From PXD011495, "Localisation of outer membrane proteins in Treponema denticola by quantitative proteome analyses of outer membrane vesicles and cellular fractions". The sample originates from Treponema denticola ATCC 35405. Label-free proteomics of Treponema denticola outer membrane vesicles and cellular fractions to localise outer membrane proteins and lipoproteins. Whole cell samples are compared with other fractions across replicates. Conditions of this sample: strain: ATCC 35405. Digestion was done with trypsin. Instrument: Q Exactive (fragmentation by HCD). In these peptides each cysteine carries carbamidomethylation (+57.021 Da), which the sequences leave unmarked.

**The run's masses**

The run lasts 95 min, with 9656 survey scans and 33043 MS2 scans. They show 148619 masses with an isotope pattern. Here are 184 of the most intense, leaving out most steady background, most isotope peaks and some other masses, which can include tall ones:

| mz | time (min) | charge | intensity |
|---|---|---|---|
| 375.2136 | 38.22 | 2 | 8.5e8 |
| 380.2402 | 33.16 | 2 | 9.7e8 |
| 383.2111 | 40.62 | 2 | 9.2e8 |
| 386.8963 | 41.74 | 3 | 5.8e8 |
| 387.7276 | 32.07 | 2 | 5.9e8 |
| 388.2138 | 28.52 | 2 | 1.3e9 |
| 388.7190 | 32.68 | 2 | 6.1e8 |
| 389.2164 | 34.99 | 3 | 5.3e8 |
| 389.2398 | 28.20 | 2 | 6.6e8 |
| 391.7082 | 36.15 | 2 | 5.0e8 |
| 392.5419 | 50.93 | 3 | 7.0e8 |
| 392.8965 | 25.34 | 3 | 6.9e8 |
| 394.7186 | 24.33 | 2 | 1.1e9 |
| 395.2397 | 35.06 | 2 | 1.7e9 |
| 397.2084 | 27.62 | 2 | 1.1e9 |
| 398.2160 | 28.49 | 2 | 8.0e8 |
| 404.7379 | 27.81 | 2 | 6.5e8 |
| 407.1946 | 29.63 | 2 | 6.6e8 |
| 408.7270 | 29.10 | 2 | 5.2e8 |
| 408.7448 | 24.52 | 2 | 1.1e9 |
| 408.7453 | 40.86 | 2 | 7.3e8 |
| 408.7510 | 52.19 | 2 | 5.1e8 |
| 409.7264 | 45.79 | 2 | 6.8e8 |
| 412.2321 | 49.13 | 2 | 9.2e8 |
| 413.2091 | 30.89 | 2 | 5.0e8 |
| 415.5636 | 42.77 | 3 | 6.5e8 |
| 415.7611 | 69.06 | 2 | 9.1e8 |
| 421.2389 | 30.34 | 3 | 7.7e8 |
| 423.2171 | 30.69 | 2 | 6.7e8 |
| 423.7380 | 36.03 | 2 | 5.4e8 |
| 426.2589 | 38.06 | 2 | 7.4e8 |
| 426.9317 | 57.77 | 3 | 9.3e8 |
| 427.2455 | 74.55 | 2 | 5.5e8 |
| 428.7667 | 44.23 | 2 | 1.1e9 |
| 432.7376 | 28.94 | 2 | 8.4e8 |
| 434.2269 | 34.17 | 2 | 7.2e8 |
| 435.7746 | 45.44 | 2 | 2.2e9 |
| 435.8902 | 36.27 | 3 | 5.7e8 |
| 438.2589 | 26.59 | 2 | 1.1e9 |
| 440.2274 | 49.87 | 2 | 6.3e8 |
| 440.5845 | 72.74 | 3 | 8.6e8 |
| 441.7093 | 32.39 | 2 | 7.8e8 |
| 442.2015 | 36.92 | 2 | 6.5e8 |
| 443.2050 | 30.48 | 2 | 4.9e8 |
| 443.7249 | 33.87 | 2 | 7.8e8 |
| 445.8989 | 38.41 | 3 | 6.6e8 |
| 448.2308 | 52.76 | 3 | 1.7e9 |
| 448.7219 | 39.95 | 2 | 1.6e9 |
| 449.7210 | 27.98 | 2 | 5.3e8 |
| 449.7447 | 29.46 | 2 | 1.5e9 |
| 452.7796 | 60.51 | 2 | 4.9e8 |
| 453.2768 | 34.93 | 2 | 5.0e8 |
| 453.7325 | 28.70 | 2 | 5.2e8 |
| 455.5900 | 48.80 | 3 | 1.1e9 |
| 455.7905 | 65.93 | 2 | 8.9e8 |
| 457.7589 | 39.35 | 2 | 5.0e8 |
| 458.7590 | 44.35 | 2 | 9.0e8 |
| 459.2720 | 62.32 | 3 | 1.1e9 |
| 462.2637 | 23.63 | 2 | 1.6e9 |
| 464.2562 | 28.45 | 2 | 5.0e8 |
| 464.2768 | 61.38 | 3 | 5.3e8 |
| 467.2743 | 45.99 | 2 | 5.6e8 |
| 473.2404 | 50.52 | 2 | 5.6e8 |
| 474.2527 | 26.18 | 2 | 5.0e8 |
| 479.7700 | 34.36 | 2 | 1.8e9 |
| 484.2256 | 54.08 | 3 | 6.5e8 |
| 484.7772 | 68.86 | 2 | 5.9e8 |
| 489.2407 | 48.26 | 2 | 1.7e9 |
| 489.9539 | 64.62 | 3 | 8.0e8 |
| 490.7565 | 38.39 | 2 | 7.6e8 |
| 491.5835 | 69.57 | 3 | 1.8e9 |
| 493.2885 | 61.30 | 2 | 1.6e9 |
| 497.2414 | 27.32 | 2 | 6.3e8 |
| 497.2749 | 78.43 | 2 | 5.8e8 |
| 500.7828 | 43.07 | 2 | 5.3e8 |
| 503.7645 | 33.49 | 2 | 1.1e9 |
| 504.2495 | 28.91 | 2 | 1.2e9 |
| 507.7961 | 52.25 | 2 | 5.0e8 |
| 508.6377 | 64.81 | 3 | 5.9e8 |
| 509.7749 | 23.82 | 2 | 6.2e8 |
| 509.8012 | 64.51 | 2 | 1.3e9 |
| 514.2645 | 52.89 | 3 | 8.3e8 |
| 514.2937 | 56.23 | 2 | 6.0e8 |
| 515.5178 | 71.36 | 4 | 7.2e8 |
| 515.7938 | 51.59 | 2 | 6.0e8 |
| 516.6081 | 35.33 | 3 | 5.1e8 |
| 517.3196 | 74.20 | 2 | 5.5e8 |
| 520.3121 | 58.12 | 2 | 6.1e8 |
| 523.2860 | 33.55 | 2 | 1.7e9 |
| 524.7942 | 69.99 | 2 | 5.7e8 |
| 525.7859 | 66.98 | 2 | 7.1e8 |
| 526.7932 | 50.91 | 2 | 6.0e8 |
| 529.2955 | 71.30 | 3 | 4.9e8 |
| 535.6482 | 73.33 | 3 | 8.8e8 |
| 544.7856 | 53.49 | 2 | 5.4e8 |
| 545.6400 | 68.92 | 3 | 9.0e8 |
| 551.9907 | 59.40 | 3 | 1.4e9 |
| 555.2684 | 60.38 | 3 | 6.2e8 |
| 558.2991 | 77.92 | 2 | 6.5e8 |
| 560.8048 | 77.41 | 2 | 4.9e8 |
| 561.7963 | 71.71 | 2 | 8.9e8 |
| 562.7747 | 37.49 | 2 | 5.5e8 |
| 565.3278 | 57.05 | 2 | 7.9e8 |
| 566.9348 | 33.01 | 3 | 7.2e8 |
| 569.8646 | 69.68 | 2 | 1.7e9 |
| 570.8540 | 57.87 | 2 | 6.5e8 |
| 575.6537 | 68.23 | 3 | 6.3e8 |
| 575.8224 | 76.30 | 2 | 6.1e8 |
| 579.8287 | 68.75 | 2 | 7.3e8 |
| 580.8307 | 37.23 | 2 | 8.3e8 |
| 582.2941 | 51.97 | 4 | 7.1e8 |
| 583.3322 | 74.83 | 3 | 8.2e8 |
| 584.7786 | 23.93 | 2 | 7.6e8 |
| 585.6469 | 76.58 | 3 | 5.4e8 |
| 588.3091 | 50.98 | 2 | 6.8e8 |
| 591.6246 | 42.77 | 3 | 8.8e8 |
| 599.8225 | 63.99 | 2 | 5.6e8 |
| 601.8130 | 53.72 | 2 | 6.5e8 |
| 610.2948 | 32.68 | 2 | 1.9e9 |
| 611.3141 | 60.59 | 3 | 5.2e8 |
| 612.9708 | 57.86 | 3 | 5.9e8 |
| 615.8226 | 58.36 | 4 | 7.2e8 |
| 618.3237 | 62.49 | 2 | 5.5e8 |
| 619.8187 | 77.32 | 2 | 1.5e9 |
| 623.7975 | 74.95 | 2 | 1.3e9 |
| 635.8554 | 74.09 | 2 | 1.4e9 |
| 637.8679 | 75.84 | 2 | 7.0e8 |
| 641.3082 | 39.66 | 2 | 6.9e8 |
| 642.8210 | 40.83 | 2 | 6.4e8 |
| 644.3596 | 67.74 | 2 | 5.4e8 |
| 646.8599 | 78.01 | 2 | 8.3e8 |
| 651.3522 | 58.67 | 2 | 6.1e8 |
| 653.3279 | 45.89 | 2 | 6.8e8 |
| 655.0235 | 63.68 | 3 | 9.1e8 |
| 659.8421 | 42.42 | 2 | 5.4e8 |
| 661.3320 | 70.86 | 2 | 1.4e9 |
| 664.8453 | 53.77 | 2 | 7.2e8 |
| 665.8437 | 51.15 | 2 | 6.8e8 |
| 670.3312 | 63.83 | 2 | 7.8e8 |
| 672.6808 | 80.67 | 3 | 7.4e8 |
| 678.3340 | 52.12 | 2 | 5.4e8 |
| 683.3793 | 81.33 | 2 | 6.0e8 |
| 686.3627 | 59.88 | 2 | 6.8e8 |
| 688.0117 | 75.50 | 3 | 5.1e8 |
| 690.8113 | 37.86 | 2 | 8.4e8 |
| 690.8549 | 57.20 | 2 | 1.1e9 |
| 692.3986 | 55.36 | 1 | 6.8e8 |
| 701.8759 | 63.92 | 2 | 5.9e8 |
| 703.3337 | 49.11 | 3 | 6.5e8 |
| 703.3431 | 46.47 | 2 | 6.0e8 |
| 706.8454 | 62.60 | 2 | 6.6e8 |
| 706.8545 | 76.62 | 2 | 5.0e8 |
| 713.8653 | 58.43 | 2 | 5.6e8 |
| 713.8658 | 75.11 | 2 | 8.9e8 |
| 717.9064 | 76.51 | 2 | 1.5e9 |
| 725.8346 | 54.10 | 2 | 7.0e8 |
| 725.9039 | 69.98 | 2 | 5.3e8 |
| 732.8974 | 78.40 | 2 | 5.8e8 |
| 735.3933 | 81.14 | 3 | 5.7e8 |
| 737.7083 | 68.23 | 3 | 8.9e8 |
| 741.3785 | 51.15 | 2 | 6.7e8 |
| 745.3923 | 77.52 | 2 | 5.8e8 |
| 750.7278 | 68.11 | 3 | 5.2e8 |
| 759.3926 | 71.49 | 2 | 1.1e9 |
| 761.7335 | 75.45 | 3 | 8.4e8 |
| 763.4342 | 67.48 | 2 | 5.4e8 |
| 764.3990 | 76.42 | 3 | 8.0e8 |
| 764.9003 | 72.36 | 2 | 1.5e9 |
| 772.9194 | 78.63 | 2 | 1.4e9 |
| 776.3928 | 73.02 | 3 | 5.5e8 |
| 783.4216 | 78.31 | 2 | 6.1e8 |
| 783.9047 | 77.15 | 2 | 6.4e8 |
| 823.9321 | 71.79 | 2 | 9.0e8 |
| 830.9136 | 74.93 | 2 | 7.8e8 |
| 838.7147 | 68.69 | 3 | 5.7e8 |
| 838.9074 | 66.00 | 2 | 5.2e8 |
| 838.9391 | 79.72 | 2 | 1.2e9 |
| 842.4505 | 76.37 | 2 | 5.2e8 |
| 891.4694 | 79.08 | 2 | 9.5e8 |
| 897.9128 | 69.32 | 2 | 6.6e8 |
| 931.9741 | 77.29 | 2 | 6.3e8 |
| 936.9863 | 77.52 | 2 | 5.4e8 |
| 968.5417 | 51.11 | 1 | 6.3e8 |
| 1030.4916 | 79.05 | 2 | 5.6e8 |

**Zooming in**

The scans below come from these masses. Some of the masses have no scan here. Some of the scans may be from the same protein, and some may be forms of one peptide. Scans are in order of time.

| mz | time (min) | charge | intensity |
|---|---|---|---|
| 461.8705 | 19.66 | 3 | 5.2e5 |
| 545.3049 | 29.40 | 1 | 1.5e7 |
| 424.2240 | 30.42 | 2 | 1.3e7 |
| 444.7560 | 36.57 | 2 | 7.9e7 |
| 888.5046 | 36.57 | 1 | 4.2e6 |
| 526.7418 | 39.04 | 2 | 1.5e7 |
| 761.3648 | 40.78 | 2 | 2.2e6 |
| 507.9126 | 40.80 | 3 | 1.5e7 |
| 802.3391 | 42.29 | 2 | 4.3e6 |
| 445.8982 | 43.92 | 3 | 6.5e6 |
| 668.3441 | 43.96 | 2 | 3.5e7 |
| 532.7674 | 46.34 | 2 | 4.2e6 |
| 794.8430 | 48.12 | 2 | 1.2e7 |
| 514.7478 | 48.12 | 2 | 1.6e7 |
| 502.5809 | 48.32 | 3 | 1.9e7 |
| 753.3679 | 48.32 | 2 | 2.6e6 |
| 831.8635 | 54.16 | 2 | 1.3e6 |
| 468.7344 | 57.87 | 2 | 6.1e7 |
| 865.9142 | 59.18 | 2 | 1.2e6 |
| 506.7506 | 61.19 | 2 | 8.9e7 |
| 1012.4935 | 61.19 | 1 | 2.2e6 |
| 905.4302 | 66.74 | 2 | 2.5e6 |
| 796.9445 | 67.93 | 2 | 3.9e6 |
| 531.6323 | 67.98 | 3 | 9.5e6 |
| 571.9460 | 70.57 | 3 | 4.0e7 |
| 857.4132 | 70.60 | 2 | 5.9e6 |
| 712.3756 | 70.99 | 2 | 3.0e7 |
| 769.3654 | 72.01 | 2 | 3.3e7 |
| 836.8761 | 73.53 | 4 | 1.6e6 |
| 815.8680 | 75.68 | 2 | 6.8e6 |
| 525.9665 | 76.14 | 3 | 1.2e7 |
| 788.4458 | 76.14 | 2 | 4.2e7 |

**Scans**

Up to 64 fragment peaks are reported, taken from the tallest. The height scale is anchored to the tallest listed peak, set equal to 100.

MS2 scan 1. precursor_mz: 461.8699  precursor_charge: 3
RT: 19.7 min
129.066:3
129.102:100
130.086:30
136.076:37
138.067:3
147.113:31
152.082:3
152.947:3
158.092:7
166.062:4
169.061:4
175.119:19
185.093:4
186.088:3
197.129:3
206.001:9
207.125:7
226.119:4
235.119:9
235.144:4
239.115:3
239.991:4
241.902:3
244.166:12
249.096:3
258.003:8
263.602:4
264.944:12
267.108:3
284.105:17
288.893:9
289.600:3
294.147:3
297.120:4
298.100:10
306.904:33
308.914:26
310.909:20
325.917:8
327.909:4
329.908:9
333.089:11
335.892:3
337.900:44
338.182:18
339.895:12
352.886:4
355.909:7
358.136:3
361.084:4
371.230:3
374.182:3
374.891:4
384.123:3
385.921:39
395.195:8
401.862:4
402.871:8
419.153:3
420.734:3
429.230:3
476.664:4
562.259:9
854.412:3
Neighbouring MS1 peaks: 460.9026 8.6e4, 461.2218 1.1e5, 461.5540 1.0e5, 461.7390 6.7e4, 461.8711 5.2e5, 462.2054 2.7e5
Ranked matches: unassigned

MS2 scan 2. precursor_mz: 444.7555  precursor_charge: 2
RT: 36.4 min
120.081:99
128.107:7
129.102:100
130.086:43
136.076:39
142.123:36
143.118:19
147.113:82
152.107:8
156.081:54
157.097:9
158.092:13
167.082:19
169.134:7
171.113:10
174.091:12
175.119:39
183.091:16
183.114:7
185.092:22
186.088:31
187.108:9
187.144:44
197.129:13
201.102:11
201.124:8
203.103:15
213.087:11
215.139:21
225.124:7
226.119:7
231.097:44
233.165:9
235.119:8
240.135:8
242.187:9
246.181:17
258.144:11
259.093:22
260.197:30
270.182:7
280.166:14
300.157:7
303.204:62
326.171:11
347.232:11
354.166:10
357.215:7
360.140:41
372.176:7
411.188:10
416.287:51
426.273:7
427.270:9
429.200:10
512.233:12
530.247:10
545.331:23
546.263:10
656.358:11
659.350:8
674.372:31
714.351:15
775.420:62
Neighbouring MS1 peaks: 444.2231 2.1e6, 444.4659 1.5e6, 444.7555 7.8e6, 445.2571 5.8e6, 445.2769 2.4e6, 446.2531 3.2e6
Ranked matches: {"ITEEIGVK": 0.99}
Source protein: Lipoprotein (TDE_2188, Q73KM9)
Labelled peaks: 129.102 y1-H2O; 130.086 y1-NH3; 147.113 y1; 187.144 a2; 197.129 b2-H2O; 215.139 b2; 246.181 y2; 270.182 internal IGV; 300.157 internal EIG; 303.204 y3; 326.171 b3-H2O; 354.166 internal EEI-H2O; 360.140 internal TEE; 372.176 internal EEI; 416.287 y4; 429.200 internal EEIG; 545.331 y5; 656.358 y6-H2O; 674.372 y6; 775.420 y7

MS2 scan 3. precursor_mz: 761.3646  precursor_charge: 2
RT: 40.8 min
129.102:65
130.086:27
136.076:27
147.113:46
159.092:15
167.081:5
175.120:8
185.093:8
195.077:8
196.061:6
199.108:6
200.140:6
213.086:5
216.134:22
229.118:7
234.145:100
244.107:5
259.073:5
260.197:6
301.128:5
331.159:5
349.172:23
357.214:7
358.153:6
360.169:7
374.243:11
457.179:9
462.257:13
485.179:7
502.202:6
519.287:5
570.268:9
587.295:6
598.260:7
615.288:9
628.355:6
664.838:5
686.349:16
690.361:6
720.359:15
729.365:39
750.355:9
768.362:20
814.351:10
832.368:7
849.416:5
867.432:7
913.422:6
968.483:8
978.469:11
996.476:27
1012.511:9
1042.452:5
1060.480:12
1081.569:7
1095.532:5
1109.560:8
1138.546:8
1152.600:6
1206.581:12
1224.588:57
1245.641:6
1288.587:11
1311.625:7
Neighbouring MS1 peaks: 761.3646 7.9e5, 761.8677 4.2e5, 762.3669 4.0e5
Ranked matches: {"EM(+15.99)GGGRLDVELDSK": 0.90}
Source protein: Lipoprotein (TDE_2188, Q73KM9)
Labelled peaks: 129.102 y1-H2O; 130.086 y1-NH3; 147.113 y1; 213.086 b2-CH4SO; 216.134 y2-H2O; 234.145 y2; 259.073 b2-H2O; 331.159 y3-H2O; 349.172 y3; 462.257 y4; 729.365 p-CH4SO 2+; 768.362 b8-CH4SO; 814.351 b8-H2O; 832.368 b8; 867.432 b9-CH4SO; 913.422 b9-H2O; 996.476 b10-CH4SO; 1060.480 b10; 1109.560 b11-CH4SO; 1224.588 b12-CH4SO; 1245.641 y12; 1288.587 b12; 1311.625 b13-CH4SO

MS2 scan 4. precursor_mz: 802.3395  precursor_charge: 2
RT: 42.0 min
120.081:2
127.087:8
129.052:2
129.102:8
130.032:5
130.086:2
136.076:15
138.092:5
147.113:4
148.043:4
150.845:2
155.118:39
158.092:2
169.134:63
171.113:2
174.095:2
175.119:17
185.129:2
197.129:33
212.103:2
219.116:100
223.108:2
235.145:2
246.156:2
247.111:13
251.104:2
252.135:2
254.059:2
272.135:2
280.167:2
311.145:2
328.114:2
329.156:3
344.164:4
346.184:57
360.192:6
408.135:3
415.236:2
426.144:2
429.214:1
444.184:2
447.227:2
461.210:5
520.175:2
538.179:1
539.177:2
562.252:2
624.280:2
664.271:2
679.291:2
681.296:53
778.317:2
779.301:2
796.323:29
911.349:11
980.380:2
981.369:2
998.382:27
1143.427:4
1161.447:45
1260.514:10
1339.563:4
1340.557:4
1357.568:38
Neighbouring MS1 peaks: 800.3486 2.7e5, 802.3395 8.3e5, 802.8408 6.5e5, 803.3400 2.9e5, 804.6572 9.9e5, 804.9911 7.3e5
Ranked matches: {"M(+15.99)VPVYSDDGYDGNR": 0.99}
Source protein: Lipoprotein (TDE_2188, Q73KM9)
Labelled peaks: 136.076 immonium Y; 158.092 y1-NH3; 169.134 internal VP-CO; 175.119 y1; 197.129 internal VP; 219.116 a2; 223.108 internal YS-CO; 247.111 b2; 251.104 internal YS; 272.135 y2-NH3; 280.167 b3-CH4SO; 329.156 y3-NH3; 344.164 b3; 346.184 y3; 360.192 internal PVY; 444.184 y4-NH3; 447.227 internal PVYS; 461.210 y4; 562.252 internal PVYSD; 624.280 y5; 664.271 y6-NH3; 679.291 y12 2+; 681.296 y6; 778.317 y7-H2O; 779.301 y7-NH3; 796.323 y7; 911.349 y8; 980.380 y9-H2O; 998.382 y9; 1143.427 y10-H2O; 1161.447 y10; 1260.514 y11; 1339.563 y12-H2O; 1340.557 y12-H2O isotope; 1357.568 y12

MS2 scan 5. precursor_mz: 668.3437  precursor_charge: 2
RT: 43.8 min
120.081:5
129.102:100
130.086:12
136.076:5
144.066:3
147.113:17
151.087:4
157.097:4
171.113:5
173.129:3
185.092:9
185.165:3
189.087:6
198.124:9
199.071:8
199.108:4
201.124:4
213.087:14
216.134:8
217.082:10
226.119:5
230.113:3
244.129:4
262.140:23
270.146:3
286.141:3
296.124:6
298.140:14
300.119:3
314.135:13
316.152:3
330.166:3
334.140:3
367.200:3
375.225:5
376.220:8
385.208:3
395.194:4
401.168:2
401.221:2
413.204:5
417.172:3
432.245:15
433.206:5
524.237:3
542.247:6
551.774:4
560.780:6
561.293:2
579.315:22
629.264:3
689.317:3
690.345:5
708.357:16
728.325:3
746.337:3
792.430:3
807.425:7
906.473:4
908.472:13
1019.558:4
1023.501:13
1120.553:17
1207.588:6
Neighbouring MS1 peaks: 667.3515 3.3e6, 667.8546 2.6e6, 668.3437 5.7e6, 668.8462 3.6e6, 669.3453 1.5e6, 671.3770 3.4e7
Ranked matches: {"KSPDTVEFGIDK": 0.99}
Source protein: Lipoprotein (TDE_2188, Q73KM9)
Labelled peaks: 120.081 immonium F; 129.102 y1-H2O; 130.086 y1-NH3; 147.113 y1; 157.097 internal SP-CO; 171.113 internal GI; 173.129 internal TV-CO; 185.092 internal SP; 189.087 internal DT-CO; 198.124 b2-H2O; 199.071 internal DT-H2O; 199.108 b2-NH3; 201.124 internal TV; 213.087 internal PD; 216.134 b2; 217.082 internal DT; 244.129 y2-H2O; 262.140 y2; 286.141 internal GID; 296.124 internal PDT-H2O; 298.140 internal DTV-H2O; 300.119 internal SPD; 314.135 internal PDT; 316.152 internal DTV; 330.166 internal TVE; 334.140 internal EFG; 375.225 y3; 401.168 internal SPDT; 413.204 internal PDTV; 432.245 y4; 433.206 internal VEFG; 542.247 internal PDTVE; 551.774 y10-H2O 2+; 560.780 y10 2+; 579.315 y5; 689.317 internal PDTVEF; 690.345 y6-H2O; 708.357 y6; 807.425 y7; 908.472 y8; 1023.501 y9; 1120.553 y10; 1207.588 y11

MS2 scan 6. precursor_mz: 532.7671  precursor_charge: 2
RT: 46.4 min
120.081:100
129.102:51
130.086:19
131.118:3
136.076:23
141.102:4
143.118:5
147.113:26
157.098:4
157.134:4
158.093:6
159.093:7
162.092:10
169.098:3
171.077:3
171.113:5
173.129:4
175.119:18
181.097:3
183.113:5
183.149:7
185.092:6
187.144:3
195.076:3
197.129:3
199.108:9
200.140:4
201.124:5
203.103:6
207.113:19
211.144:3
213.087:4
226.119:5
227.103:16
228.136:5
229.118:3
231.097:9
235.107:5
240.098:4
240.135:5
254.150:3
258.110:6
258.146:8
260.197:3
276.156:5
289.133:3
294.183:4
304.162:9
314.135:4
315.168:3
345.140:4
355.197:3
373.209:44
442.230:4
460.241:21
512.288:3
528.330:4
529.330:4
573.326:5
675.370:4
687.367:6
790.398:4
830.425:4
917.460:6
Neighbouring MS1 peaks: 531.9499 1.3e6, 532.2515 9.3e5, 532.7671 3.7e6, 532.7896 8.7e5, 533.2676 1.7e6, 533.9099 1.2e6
Ranked matches: {"FSE(+14.02)NISPEK": 0.90}
Source protein: Lipoprotein (TDE_2188, Q73KM9)
Labelled peaks: 120.081 immonium F; 129.102 y1-H2O; 130.086 y1-NH3; 147.113 y1; 157.098 internal SP-CO; 173.129 internal IS-CO; 183.113 internal IS-H2O; 185.092 internal SP; 199.108 internal PE-CO; 200.140 internal NI-CO; 201.124 internal IS; 203.103 internal SE(+14.02)-CO; 207.113 a2; 213.087 internal SE(+14.02)-H2O; 227.103 internal PE; 228.136 internal NI; 231.097 internal SE(+14.02); 235.107 b2; 240.098 internal E(+14.02)N-H2O; 258.110 internal E(+14.02)N; 258.146 y2-H2O; 276.156 y2; 314.135 internal SPE; 315.168 internal NIS; 345.140 internal SE(+14.02)N; 355.197 y3-H2O; 373.209 y3; 442.230 y4-H2O; 460.241 y4; 573.326 y5; 687.367 y6; 830.425 y7; 917.460 y8

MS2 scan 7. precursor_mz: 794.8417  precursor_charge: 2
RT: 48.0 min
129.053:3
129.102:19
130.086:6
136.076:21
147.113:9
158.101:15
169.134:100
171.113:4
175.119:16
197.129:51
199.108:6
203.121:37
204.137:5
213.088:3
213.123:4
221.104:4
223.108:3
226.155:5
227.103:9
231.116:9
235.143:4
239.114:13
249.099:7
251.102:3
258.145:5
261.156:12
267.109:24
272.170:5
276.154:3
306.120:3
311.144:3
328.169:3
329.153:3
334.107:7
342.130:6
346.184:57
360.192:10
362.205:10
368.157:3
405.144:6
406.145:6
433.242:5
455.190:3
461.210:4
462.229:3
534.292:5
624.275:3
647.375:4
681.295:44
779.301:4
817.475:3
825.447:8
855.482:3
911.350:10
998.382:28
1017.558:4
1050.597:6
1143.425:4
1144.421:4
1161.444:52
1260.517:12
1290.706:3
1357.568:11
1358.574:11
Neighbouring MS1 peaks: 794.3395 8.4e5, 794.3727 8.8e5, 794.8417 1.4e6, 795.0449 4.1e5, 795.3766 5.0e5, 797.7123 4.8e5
Ranked matches: {"MVPVYSDDGYDGNR selected as M+1": 0.99}
Source protein: Lipoprotein (TDE_2188, Q73KM9)
Labelled peaks: 136.076 immonium Y; 169.134 internal VP-CO; 175.119 y1; 197.129 internal VP; 203.121 a2; 223.108 internal YS-CO; 231.116 b2; 251.102 internal YS; 328.169 b3; 329.153 y3-NH3; 346.184 y3; 360.192 internal PVY; 461.210 y4; 624.275 y5; 681.295 y6; 779.301 y7-NH3; 911.350 y8; 998.382 y9; 1143.425 y10-H2O; 1144.421 y10-NH3; 1161.444 y10; 1260.517 y11; 1357.568 y12; 1358.574 y12 isotope

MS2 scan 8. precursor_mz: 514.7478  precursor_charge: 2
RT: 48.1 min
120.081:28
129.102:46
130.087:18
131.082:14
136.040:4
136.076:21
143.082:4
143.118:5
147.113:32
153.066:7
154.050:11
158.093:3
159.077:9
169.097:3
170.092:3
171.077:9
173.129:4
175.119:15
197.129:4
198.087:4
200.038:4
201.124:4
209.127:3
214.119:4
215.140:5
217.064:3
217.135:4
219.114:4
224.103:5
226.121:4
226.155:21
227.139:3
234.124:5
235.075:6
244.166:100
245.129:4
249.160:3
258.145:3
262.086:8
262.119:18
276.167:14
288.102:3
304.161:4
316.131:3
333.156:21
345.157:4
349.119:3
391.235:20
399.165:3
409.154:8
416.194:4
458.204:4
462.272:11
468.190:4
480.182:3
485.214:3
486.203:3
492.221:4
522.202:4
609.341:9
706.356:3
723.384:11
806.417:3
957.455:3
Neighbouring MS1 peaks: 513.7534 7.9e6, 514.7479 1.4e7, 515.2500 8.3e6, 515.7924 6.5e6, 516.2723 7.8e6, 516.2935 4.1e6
Ranked matches: {"ASM(+15.99)NFAFPK": 0.99}
Source protein: Lipoprotein (TDE_2188, Q73KM9)
Labelled peaks: 120.081 immonium F; 129.102 y1-H2O; 130.087 y1-NH3; 131.082 a2; 147.113 y1; 159.077 b2; 217.064 internal SM(+15.99)-H2O; 217.135 internal FP-CO; 219.114 internal FA; 226.155 y2-H2O; 227.139 y2-NH3; 234.124 internal NF-CO; 235.075 internal SM(+15.99); 244.166 y2; 245.129 internal FP; 262.086 internal M(+15.99)N; 262.119 internal NF; 288.102 b3-H2O; 333.156 internal NFA; 349.119 internal SM(+15.99)N; 391.235 y3; 409.154 internal M(+15.99)NF; 462.272 y4; 609.341 y5; 706.356 y6-NH3; 723.384 y6; 806.417 y7-CH4SO; 957.455 y8

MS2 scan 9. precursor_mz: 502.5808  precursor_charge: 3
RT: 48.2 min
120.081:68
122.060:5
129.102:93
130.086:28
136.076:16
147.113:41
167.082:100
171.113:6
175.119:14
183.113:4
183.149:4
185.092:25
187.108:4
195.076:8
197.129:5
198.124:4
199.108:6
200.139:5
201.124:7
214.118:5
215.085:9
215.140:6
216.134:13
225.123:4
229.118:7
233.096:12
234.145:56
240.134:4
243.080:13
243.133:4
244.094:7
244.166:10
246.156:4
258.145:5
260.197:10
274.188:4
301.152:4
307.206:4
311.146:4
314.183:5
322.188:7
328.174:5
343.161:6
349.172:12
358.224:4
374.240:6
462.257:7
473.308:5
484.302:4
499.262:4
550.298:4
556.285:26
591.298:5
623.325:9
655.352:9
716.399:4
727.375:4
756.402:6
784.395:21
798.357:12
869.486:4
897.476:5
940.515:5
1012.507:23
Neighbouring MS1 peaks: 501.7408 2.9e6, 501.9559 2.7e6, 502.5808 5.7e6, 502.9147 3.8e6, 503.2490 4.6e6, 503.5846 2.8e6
Against scan 3, the neutral mass is about 15.99 Da lighter. Recurring here: that scan's y1, y2, y3 and y4.
Ranked matches: {"EMGGGRLDVELDSK": 0.90}
Source protein: Lipoprotein (TDE_2188, Q73KM9)
Labelled peaks: 129.102 y1-H2O; 130.086 y1-NH3; 147.113 y1; 216.134 y2-H2O; 233.096 a2; 234.145 y2; 243.080 b2-H2O; 328.174 internal GGGR; 349.172 y3; 462.257 y4; 591.298 y5; 623.325 y12 2+; 798.357 b8-H2O

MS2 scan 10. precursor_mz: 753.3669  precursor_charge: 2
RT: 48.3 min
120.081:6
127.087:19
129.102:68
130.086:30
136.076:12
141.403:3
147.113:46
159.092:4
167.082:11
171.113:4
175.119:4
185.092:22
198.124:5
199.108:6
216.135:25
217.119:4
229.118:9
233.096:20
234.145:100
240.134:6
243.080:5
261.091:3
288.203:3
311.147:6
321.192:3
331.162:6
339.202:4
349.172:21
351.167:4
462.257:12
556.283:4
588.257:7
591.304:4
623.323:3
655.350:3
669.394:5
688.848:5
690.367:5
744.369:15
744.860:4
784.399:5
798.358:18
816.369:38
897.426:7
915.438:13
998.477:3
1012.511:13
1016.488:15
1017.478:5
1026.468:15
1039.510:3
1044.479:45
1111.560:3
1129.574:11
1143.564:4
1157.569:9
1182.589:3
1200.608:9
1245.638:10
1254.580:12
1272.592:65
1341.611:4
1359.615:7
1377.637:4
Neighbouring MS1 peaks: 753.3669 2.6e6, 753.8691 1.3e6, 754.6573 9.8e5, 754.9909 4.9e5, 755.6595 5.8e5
The same neutral mass as scan 9, in a different charge state and at about the same time. Shared peaks include scan 9's y1, y2, y3, y4, y5 and y12 2+.
Ranked matches: {"EMGGGRLDVELDSK": 0.99}
Source protein: Lipoprotein (TDE_2188, Q73KM9)
Labelled peaks: 129.102 y1-H2O; 130.086 y1-NH3; 147.113 y1; 216.135 y2-H2O; 217.119 y2-NH3; 229.118 internal LD; 233.096 a2; 234.145 y2; 243.080 b2-H2O; 261.091 b2; 331.162 y3-H2O; 349.172 y3; 462.257 y4; 588.257 b6; 591.304 y5; 623.323 y12 2+; 688.848 y13 2+; 690.367 y6; 744.369 p-H2O 2+; 744.860 p-NH3 2+; 798.358 b8-H2O; 816.369 b8; 897.426 b9-H2O; 915.438 b9; 1016.488 a10; 1026.468 b10-H2O; 1044.479 b10; 1129.574 a11; 1157.569 b11; 1245.638 y12; 1254.580 b12-H2O; 1272.592 b12; 1341.611 b13-H2O; 1359.615 b13

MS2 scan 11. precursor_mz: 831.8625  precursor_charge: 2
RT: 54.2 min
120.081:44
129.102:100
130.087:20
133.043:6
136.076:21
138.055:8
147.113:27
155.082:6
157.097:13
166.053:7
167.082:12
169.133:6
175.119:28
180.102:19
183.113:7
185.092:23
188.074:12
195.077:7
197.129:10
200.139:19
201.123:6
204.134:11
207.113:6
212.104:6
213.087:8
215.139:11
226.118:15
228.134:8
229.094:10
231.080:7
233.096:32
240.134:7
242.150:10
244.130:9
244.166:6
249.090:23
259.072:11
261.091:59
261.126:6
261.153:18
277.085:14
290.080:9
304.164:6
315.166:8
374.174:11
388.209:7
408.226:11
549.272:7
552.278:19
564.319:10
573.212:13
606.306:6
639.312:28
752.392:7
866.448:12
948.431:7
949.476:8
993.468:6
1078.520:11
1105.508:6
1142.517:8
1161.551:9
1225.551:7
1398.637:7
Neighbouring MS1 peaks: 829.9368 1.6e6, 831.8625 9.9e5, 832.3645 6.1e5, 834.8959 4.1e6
Ranked matches: {"MEIM(+15.99)EM(+15.99)NLSGSFNK": 0.98}
Source protein: Lipoprotein (TDE_2188, Q73KM9)
Labelled peaks: 120.081 immonium F; 129.102 y1-H2O; 130.087 y1-NH3; 147.113 y1; 233.096 a2; 244.130 y2-NH3; 261.091 b2; 261.153 y2; 315.166 internal NLS; 374.174 b3; 408.226 y3; 552.278 y5; 639.312 y6; 752.392 y7; 866.448 y8; 949.476 y9-CH4SO; 1078.520 y10-CH4SO; 1142.517 y10; 1225.551 y11-CH4SO

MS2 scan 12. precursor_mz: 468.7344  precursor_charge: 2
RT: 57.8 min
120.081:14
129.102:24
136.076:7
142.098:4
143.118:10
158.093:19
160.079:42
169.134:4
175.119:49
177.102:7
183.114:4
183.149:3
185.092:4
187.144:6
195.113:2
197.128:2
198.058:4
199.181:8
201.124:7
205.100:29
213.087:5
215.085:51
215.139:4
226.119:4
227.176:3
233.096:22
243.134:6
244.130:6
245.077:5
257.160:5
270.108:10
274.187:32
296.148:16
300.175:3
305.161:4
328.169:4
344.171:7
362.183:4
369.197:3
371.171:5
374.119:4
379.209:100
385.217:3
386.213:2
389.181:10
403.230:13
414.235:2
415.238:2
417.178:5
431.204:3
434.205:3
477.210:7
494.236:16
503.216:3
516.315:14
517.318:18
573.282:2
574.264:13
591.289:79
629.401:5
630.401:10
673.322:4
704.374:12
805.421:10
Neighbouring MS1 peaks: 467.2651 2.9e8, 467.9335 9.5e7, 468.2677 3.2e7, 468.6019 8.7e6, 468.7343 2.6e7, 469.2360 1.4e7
Ranked matches: {"MTIPDGFR": 0.99}
Source protein: Lipoprotein (TDE_2188, Q73KM9)
Labelled peaks: 120.081 immonium F; 158.093 y1-NH3; 175.119 y1; 185.092 internal PD-CO; 187.144 internal TI-CO; 197.128 internal TI-H2O; 205.100 a2; 213.087 internal PD; 215.085 b2-H2O; 215.139 internal TI; 233.096 b2; 270.108 internal PDG; 296.148 y5 2+; 305.161 y2-NH3; 328.169 b3-H2O; 362.183 y3-NH3; 379.209 y3; 417.178 internal PDGF; 477.210 y4-NH3; 494.236 y4; 573.282 y5-H2O; 574.264 y5-NH3; 591.289 y5; 704.374 y6; 805.421 y7
Likely also present: GIKDEEVLIEVR/3 at m/z 467.27, with 274.187 y2; 403.230 y3; 414.235 b4; 516.315 y4; 629.401 y5

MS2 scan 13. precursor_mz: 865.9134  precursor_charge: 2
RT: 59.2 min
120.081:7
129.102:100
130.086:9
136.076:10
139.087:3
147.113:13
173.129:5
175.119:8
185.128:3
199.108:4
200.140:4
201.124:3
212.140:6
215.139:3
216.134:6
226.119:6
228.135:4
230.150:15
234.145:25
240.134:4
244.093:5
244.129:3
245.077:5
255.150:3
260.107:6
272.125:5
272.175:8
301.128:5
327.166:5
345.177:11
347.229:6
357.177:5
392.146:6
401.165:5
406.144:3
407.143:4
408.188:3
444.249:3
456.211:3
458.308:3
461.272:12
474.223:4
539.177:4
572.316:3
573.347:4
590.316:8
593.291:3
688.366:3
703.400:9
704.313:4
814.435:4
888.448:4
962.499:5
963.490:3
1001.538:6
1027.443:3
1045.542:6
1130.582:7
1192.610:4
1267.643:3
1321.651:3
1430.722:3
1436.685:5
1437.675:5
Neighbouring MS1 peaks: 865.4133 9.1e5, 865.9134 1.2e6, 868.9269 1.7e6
Ranked matches: {"TKDEFM(+15.99)MQLENLSK selected as M+1": 0.95}
Source protein: Lipoprotein (TDE_2188, Q73KM9)
Labelled peaks: 120.081 immonium F; 129.102 y1-H2O; 130.086 y1-NH3; 147.113 y1; 212.140 b2-H2O; 216.134 y2-H2O; 230.150 b2; 234.145 y2; 327.166 b3-H2O; 345.177 b3; 347.229 y3; 357.177 internal LEN; 392.146 internal DEF; 407.143 internal M(+15.99)MQ; 444.249 y4-NH3; 456.211 b4-H2O; 461.272 y4; 474.223 b4; 590.316 y5; 703.400 y6; 814.435 y7-NH3; 962.499 y8; 1045.542 y9-CH4SO; 1192.610 y10-CH4SO; 1321.651 y11-CH4SO

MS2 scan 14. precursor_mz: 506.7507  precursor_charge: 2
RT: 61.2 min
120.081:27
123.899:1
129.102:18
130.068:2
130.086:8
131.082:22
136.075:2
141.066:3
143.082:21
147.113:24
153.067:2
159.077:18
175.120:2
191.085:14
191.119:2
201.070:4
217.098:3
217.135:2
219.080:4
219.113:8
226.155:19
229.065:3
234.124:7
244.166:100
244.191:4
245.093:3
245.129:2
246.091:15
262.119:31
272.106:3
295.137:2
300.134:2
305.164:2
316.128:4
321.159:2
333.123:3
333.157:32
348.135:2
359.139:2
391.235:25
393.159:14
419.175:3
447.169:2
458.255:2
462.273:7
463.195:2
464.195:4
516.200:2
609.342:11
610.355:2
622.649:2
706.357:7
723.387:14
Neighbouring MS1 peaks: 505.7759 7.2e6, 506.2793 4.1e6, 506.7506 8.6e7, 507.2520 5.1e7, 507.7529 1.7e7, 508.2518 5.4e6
Against scan 8, the neutral mass is about 15.99 Da lighter. Recurring here: scan 8's b2, y1, y2, y3, y4, y5 and y6.
Ranked matches: {"ASMNFAFPK": 0.99}
Source protein: Lipoprotein (TDE_2188, Q73KM9)
Labelled peaks: 120.081 immonium F; 129.102 y1-H2O; 130.086 y1-NH3; 131.082 a2; 141.066 b2-H2O; 147.113 y1; 159.077 b2; 191.085 internal SM-CO; 191.119 internal FA-CO; 201.070 internal SM-H2O; 217.135 internal FP-CO; 219.080 internal SM; 219.113 internal FA; 226.155 y2-H2O; 234.124 internal NF-CO; 244.166 y2; 245.129 internal FP; 246.091 internal MN; 262.119 internal NF; 272.106 b3-H2O; 333.123 internal SMN; 333.157 internal NFA; 391.235 y3; 393.159 internal MNF; 462.273 y4; 464.195 internal MNFA; 609.342 y5; 706.357 y6-NH3; 723.387 y6

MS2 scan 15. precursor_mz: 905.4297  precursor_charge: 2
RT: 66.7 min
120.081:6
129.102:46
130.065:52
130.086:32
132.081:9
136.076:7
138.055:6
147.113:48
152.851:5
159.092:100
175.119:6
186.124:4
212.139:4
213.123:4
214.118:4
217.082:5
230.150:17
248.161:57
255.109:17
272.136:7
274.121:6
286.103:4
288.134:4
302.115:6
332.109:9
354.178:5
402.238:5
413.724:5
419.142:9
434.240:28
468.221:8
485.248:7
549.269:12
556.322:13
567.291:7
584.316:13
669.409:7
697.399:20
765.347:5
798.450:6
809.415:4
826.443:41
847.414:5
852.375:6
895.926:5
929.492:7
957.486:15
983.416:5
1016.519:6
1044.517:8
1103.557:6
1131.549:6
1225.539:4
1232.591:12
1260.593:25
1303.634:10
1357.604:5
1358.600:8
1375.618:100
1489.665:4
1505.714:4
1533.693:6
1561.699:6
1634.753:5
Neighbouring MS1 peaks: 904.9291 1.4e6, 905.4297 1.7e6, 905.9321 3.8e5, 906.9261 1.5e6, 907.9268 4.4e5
Ranked matches: {"DRVNVLEMSSEDWTK selected as M+1": 0.99}
Source protein: Lipoprotein (TDE_2188, Q73KM9)
Labelled peaks: 129.102 y1-H2O; 130.086 y1-NH3; 147.113 y1; 159.092 immonium W; 186.124 internal VN-CO; 214.118 internal VN; 217.082 internal SE; 230.150 y2-H2O; 248.161 y2; 255.109 b2-NH3; 272.136 b2; 274.121 internal DW-CO; 288.134 internal WT; 302.115 internal DW; 332.109 internal SED; 354.178 b3-NH3; 413.724 b7 2+; 419.142 internal SSED; 434.240 y3; 468.221 b4-NH3; 485.248 b4; 549.269 y4; 556.322 a5; 567.291 b5-NH3; 584.316 b5; 669.409 a6; 697.399 b6; 765.347 y6; 798.450 a7; 809.415 b7-NH3; 826.443 b7; 847.414 y14 2+; 852.375 y7; 895.926 p-H2O 2+; 929.492 a8; 957.486 b8; 983.416 y8; 1016.519 a9; 1044.517 b9; 1103.557 a10; 1131.549 b10; 1225.539 y10; 1232.591 a11; 1260.593 b11; 1357.604 b12-H2O; 1358.600 b12-NH3; 1375.618 b12; 1561.699 b13

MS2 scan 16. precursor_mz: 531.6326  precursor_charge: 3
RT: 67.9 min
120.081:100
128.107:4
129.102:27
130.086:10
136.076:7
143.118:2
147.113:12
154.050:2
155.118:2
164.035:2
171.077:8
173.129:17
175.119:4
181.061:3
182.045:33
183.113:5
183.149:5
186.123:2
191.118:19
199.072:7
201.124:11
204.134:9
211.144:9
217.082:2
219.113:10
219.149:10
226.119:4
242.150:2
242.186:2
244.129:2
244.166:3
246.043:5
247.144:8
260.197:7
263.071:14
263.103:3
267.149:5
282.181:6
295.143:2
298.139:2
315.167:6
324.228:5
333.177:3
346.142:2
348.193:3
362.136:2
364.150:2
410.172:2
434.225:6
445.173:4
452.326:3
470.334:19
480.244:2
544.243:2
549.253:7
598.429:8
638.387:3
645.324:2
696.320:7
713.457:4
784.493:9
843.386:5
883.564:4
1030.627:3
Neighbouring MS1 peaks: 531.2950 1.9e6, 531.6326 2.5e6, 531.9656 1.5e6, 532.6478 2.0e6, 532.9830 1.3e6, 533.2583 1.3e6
Ranked matches: {"DM(+15.99)VTVFVADKPLLK selected as M+1": 0.99}
Source protein: Lipoprotein (TDE_2188, Q73KM9)
Labelled peaks: 120.081 immonium F; 129.102 y1-H2O; 130.086 y1-NH3; 147.113 y1; 199.072 b2-CH4SO; 242.186 y2-H2O; 260.197 y2; 263.071 b2; 298.139 b3-CH4SO; 315.167 internal ADK; 324.228 internal PLL; 348.193 internal TVF; 362.136 b3; 445.173 b4-H2O; 452.326 y4-H2O; 470.334 y4; 544.243 b5-H2O; 598.429 y5; 645.324 b6-CH4SO; 713.457 y6; 784.493 y7; 883.564 y8; 1030.627 y9

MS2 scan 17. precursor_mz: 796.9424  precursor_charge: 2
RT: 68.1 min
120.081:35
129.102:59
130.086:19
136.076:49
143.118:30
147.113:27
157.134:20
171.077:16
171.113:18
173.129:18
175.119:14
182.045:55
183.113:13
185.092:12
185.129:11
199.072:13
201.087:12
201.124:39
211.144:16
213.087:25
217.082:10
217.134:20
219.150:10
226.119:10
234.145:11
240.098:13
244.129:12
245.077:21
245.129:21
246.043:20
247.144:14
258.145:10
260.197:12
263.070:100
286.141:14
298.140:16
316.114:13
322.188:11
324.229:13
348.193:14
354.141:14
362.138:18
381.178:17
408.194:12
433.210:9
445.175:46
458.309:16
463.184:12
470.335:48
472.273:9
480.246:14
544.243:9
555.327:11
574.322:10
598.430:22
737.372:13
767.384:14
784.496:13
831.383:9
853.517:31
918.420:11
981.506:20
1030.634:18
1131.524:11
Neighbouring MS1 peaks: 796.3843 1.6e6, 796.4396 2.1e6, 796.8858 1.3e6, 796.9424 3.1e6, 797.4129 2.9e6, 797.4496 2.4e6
Ranked matches: {"DM(+15.99)VTVFVADKPLLK selected as M+1": 0.99}
Source protein: Lipoprotein (TDE_2188, Q73KM9)
Labelled peaks: 120.081 immonium F; 129.102 y1-H2O; 130.086 y1-NH3; 147.113 y1; 199.072 b2-CH4SO; 260.197 y2; 263.070 b2; 286.141 internal VAD; 298.140 b3-CH4SO; 324.229 internal PLL; 348.193 internal TVF; 362.138 b3; 433.210 internal FVAD; 445.175 b4-H2O; 463.184 b4; 470.335 y4; 544.243 b5-H2O; 598.430 y5; 784.496 y7; 1030.634 y9

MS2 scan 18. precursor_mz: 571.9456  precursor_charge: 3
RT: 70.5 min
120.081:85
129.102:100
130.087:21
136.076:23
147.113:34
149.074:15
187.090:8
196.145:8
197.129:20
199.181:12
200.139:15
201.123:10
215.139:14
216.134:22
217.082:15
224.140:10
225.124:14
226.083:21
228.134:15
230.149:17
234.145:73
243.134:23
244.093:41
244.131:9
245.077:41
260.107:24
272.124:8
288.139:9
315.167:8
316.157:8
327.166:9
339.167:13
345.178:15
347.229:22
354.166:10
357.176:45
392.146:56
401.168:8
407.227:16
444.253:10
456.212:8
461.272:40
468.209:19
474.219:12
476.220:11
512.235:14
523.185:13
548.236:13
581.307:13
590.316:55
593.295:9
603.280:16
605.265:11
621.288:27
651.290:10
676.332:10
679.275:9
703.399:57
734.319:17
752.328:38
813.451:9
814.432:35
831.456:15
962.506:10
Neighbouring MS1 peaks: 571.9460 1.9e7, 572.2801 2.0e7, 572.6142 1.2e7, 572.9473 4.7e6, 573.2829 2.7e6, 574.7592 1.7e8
Ranked matches: {"TKDEFMMQLENLSK": 0.99}
Source protein: Lipoprotein (TDE_2188, Q73KM9)
Labelled peaks: 120.081 immonium F; 129.102 y1-H2O; 130.087 y1-NH3; 147.113 y1; 200.139 internal NL-CO; 201.123 internal LS; 215.139 internal LE-CO; 216.134 y2-H2O; 217.082 internal DE-CO; 225.124 internal LE-H2O; 226.083 internal EN-H2O; 228.134 internal NL; 230.149 b2; 234.145 y2; 243.134 internal LE; 244.093 internal EN; 244.131 internal KD; 245.077 internal DE; 260.107 internal MQ; 315.167 internal NLS; 327.166 b3-H2O; 339.167 internal LEN-H2O; 345.178 b3; 347.229 y3; 357.176 internal LEN; 392.146 internal DEF; 407.227 y7-H2O 2+; 456.212 b4-H2O; 461.272 y4; 474.219 b4; 523.185 internal DEFM; 590.316 y5; 593.295 a5; 603.280 b5-H2O; 621.288 b5; 703.399 y6; 734.319 b6-H2O; 752.328 b6; 813.451 y7-H2O; 814.432 y7-NH3; 831.456 y7; 962.506 y8

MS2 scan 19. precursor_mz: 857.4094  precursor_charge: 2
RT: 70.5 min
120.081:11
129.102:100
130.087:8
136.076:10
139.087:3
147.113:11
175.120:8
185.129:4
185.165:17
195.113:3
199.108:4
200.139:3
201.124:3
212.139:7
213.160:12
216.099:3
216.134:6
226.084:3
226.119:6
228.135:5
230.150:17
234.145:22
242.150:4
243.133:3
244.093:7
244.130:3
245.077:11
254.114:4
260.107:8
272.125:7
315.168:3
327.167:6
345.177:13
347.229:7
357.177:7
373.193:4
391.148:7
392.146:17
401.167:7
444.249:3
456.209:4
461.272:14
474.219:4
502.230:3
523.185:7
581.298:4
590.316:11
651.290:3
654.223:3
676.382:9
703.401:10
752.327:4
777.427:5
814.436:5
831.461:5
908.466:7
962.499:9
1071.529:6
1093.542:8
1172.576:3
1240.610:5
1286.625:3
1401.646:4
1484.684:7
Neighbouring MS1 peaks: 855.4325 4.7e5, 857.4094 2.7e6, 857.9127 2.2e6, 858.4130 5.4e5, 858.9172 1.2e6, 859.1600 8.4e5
Same neutral mass as scan 18, at another charge and at about the same time. Shared peaks include that scan's y1, y2, y3, y4, y5, y6, y7 and y8.
Ranked matches: {"TKDEFMMQLENLSK": 0.90}
Source protein: Lipoprotein (TDE_2188, Q73KM9)
Labelled peaks: 120.081 immonium F; 129.102 y1-H2O; 130.087 y1-NH3; 147.113 y1; 212.139 b2-H2O; 216.134 y2-H2O; 230.150 b2; 234.145 y2; 315.168 internal NLS; 327.167 b3-H2O; 345.177 b3; 347.229 y3; 357.177 internal LEN; 373.193 internal MQL; 391.148 internal MMQ; 392.146 internal DEF; 444.249 y4-NH3; 456.209 b4-H2O; 461.272 y4; 474.219 b4; 502.230 internal MQLE; 523.185 internal DEFM; 590.316 y5; 703.401 y6; 752.327 b6; 814.436 y7-NH3; 831.461 y7; 962.499 y8; 1093.542 y9; 1240.610 y10; 1484.684 y12

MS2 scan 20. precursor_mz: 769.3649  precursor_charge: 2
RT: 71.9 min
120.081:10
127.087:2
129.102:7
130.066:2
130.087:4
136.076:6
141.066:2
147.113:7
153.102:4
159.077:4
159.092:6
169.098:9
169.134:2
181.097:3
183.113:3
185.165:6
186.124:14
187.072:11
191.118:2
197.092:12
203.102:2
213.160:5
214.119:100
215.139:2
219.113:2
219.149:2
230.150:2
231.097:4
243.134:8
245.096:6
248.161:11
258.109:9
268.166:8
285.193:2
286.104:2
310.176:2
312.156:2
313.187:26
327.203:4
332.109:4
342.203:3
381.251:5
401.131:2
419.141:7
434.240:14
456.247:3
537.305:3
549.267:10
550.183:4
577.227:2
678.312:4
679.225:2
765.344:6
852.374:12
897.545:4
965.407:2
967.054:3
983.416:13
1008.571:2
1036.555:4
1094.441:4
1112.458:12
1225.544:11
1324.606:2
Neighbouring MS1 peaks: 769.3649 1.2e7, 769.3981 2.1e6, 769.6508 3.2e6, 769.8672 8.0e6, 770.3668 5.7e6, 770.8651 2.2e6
Ranked matches: {"VNVLEMSSEDWTK": 0.99}
Source protein: Lipoprotein (TDE_2188, Q73KM9)
Labelled peaks: 129.102 y1-H2O; 130.087 y1-NH3; 147.113 y1; 159.092 immonium W; 185.165 internal VL-CO; 186.124 a2; 197.092 b2-NH3; 213.160 internal VL; 214.119 b2; 215.139 internal LE-CO; 230.150 y2-H2O; 243.134 internal LE; 248.161 y2; 285.193 a3; 313.187 b3; 327.203 internal NVL; 332.109 internal SED; 342.203 internal VLE; 419.141 internal SSED; 434.240 y3; 456.247 internal NVLE; 537.305 b5-H2O; 549.267 y4; 678.312 y5; 765.344 y6; 852.374 y7; 965.407 y8-H2O; 983.416 y8; 1094.441 y9-H2O; 1112.458 y9; 1225.544 y10; 1324.606 y11

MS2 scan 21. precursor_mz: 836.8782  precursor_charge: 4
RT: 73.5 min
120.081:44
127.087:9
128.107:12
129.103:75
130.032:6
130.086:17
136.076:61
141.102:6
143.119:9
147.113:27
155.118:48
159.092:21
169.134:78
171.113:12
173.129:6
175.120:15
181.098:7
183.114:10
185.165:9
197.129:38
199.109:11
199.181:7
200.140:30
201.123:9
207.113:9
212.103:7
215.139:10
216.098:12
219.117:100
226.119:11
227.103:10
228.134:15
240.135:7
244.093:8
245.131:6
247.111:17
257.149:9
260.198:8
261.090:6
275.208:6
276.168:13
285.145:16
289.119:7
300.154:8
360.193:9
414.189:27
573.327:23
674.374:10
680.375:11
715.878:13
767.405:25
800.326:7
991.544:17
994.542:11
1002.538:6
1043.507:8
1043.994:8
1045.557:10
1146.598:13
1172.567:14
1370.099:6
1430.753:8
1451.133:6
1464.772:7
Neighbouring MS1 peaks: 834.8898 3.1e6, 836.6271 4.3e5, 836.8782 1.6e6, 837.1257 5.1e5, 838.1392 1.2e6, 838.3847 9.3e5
Ranked matches: {"M(+15.99)VPVYSDDGYDGNRMEIMEMNLSGSFNKK selected as M+1": 0.85, "other": 0.15}
Source protein: Lipoprotein (TDE_2188, Q73KM9)
Labelled peaks: 120.081 immonium F; 129.103 y1-H2O; 130.086 y1-NH3; 136.076 immonium Y; 147.113 y1; 183.114 b2-CH4SO; 219.117 a2; 247.111 b2; 275.208 y2; 360.193 internal PVY; 680.375 y6; 767.405 y7; 994.542 y9; 1043.507 y18 2+; 1451.133 y25 2+

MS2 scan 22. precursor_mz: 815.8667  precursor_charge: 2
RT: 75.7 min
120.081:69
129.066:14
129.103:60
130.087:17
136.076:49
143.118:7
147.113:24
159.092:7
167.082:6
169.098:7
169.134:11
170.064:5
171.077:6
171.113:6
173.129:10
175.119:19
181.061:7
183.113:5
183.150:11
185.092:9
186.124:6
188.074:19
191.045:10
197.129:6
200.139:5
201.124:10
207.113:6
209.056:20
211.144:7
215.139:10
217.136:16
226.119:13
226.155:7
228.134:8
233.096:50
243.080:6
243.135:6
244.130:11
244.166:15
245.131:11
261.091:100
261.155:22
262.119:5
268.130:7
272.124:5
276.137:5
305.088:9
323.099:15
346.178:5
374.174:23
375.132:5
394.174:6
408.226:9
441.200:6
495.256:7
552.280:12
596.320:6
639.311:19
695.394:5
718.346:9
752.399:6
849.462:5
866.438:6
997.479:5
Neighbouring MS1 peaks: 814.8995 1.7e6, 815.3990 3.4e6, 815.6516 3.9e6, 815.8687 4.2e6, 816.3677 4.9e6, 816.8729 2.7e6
Against scan 11, this peptide measures about 31.99 Da lighter. Recurring here: that scan's b3, y1, y2, y3, y5, y6, y7 and y8.
Ranked matches: {"MEIMEMNLSGSFNK": 0.99}
Source protein: Lipoprotein (TDE_2188, Q73KM9)
Labelled peaks: 120.081 immonium F; 129.103 y1-H2O; 130.087 y1-NH3; 147.113 y1; 173.129 internal LS-CO; 183.113 internal LS-H2O; 200.139 internal NL-CO; 201.124 internal LS; 215.139 internal EI-CO; 217.136 internal IM-CO; 228.134 internal NL; 233.096 a2; 243.080 b2-H2O; 243.135 internal EI; 244.130 y2-NH3; 245.131 internal IM; 261.091 b2; 261.155 y2; 262.119 internal FN; 346.178 a3; 374.174 b3; 375.132 internal EMN; 408.226 y3; 495.256 y4; 552.280 y5; 639.311 y6; 752.399 y7; 866.438 y8; 997.479 y9

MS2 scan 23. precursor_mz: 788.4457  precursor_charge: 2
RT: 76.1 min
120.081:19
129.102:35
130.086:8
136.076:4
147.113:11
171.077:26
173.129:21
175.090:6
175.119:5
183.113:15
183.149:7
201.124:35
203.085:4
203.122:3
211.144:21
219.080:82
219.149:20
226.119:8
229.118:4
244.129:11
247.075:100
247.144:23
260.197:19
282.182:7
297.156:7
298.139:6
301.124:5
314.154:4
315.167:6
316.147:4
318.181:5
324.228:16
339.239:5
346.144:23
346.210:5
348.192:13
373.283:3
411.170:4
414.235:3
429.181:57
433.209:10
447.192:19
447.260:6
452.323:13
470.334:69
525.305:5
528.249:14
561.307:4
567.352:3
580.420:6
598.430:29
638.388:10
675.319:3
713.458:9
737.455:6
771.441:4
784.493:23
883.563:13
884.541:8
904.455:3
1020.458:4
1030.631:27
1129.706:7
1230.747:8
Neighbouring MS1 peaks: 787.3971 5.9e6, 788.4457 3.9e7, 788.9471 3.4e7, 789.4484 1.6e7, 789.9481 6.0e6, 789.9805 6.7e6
Ranked matches: {"DMVTVFVADKPLLK": 0.99}
Source protein: Lipoprotein (TDE_2188, Q73KM9)
Labelled peaks: 120.081 immonium F; 129.102 y1-H2O; 130.086 y1-NH3; 147.113 y1; 173.129 internal VT-CO; 183.113 internal VT-H2O; 183.149 internal PL-CO; 201.124 internal VT; 211.144 internal PL; 219.080 a2; 219.149 internal VF-CO; 244.129 internal DK; 247.075 b2; 247.144 internal VF; 260.197 y2; 315.167 internal ADK; 318.181 internal FVA; 324.228 internal PLL; 339.239 internal KPL; 346.144 b3; 348.192 internal TVF; 373.283 y3; 414.235 internal VADK; 429.181 b4-H2O; 433.209 internal FVAD; 447.192 b4; 447.260 internal VTVF; 452.323 y4-H2O; 470.334 y4; 528.249 b5-H2O; 598.430 y5; 675.319 b6-H2O; 713.458 y6; 784.493 y7; 883.563 y8; 1030.631 y9; 1129.706 y10; 1230.747 y11

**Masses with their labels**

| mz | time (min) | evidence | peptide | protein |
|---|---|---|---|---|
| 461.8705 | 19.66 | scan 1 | not assigned | - |
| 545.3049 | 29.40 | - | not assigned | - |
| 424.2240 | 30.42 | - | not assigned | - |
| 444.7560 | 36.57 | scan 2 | ITEEIGVK | Lipoprotein (Q73KM9) |
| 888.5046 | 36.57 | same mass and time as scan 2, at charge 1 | ITEEIGVK | Lipoprotein (Q73KM9) |
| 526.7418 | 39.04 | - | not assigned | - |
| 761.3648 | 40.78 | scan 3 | EM(+15.99)GGGRLDVELDSK | Lipoprotein (Q73KM9) |
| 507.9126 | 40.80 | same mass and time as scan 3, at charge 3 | EM(+15.99)GGGRLDVELDSK | Lipoprotein (Q73KM9) |
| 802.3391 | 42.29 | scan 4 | M(+15.99)VPVYSDDGYDGNR | Lipoprotein (Q73KM9) |
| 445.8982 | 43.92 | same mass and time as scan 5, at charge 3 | KSPDTVEFGIDK | Lipoprotein (Q73KM9) |
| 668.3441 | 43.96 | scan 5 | KSPDTVEFGIDK | Lipoprotein (Q73KM9) |
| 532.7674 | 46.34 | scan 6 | FSE(+14.02)NISPEK | Lipoprotein (Q73KM9) |
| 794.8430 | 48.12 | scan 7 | MVPVYSDDGYDGNR selected as M+1 | Lipoprotein (Q73KM9) |
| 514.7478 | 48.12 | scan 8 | ASM(+15.99)NFAFPK | Lipoprotein (Q73KM9) |
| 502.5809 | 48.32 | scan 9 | EMGGGRLDVELDSK | Lipoprotein (Q73KM9) |
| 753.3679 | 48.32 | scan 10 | EMGGGRLDVELDSK | Lipoprotein (Q73KM9) |
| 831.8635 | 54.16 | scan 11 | MEIM(+15.99)EM(+15.99)NLSGSFNK | Lipoprotein (Q73KM9) |
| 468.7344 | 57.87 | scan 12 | MTIPDGFR | Lipoprotein (Q73KM9) |
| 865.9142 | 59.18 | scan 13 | TKDEFM(+15.99)MQLENLSK selected as M+1 | Lipoprotein (Q73KM9) |
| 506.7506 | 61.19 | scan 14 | ASMNFAFPK | Lipoprotein (Q73KM9) |
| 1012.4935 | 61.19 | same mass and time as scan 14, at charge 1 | ASMNFAFPK | Lipoprotein (Q73KM9) |
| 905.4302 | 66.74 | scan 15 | DRVNVLEMSSEDWTK selected as M+1 | Lipoprotein (Q73KM9) |
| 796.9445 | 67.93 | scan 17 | DM(+15.99)VTVFVADKPLLK selected as M+1 | Lipoprotein (Q73KM9) |
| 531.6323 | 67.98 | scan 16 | DM(+15.99)VTVFVADKPLLK selected as M+1 | Lipoprotein (Q73KM9) |
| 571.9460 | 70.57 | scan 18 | TKDEFMMQLENLSK | Lipoprotein (Q73KM9) |
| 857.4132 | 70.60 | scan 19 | TKDEFMMQLENLSK | Lipoprotein (Q73KM9) |
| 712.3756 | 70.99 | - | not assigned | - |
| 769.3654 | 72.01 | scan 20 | VNVLEMSSEDWTK | Lipoprotein (Q73KM9) |
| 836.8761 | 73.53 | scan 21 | M(+15.99)VPVYSDDGYDGNRMEIMEMNLSGSFNKK selected as M+1 | Lipoprotein (Q73KM9) |
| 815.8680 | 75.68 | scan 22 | MEIMEMNLSGSFNK | Lipoprotein (Q73KM9) |
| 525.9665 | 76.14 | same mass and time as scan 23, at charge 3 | DMVTVFVADKPLLK | Lipoprotein (Q73KM9) |
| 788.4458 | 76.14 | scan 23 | DMVTVFVADKPLLK | Lipoprotein (Q73KM9) |

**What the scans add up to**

- Scans 2, 3, 4, 5, 6, 7, 8, 9, 10, 11, 12, 13, 14, 15, 16, 17, 18, 19, 20, 21, 22 and 23: 13 peptides of Lipoprotein (TDE_2188, Q73KM9). These scans cover residues 269-293, 300-313, 398-446, 454-467 and 483-511 of its 515 residues.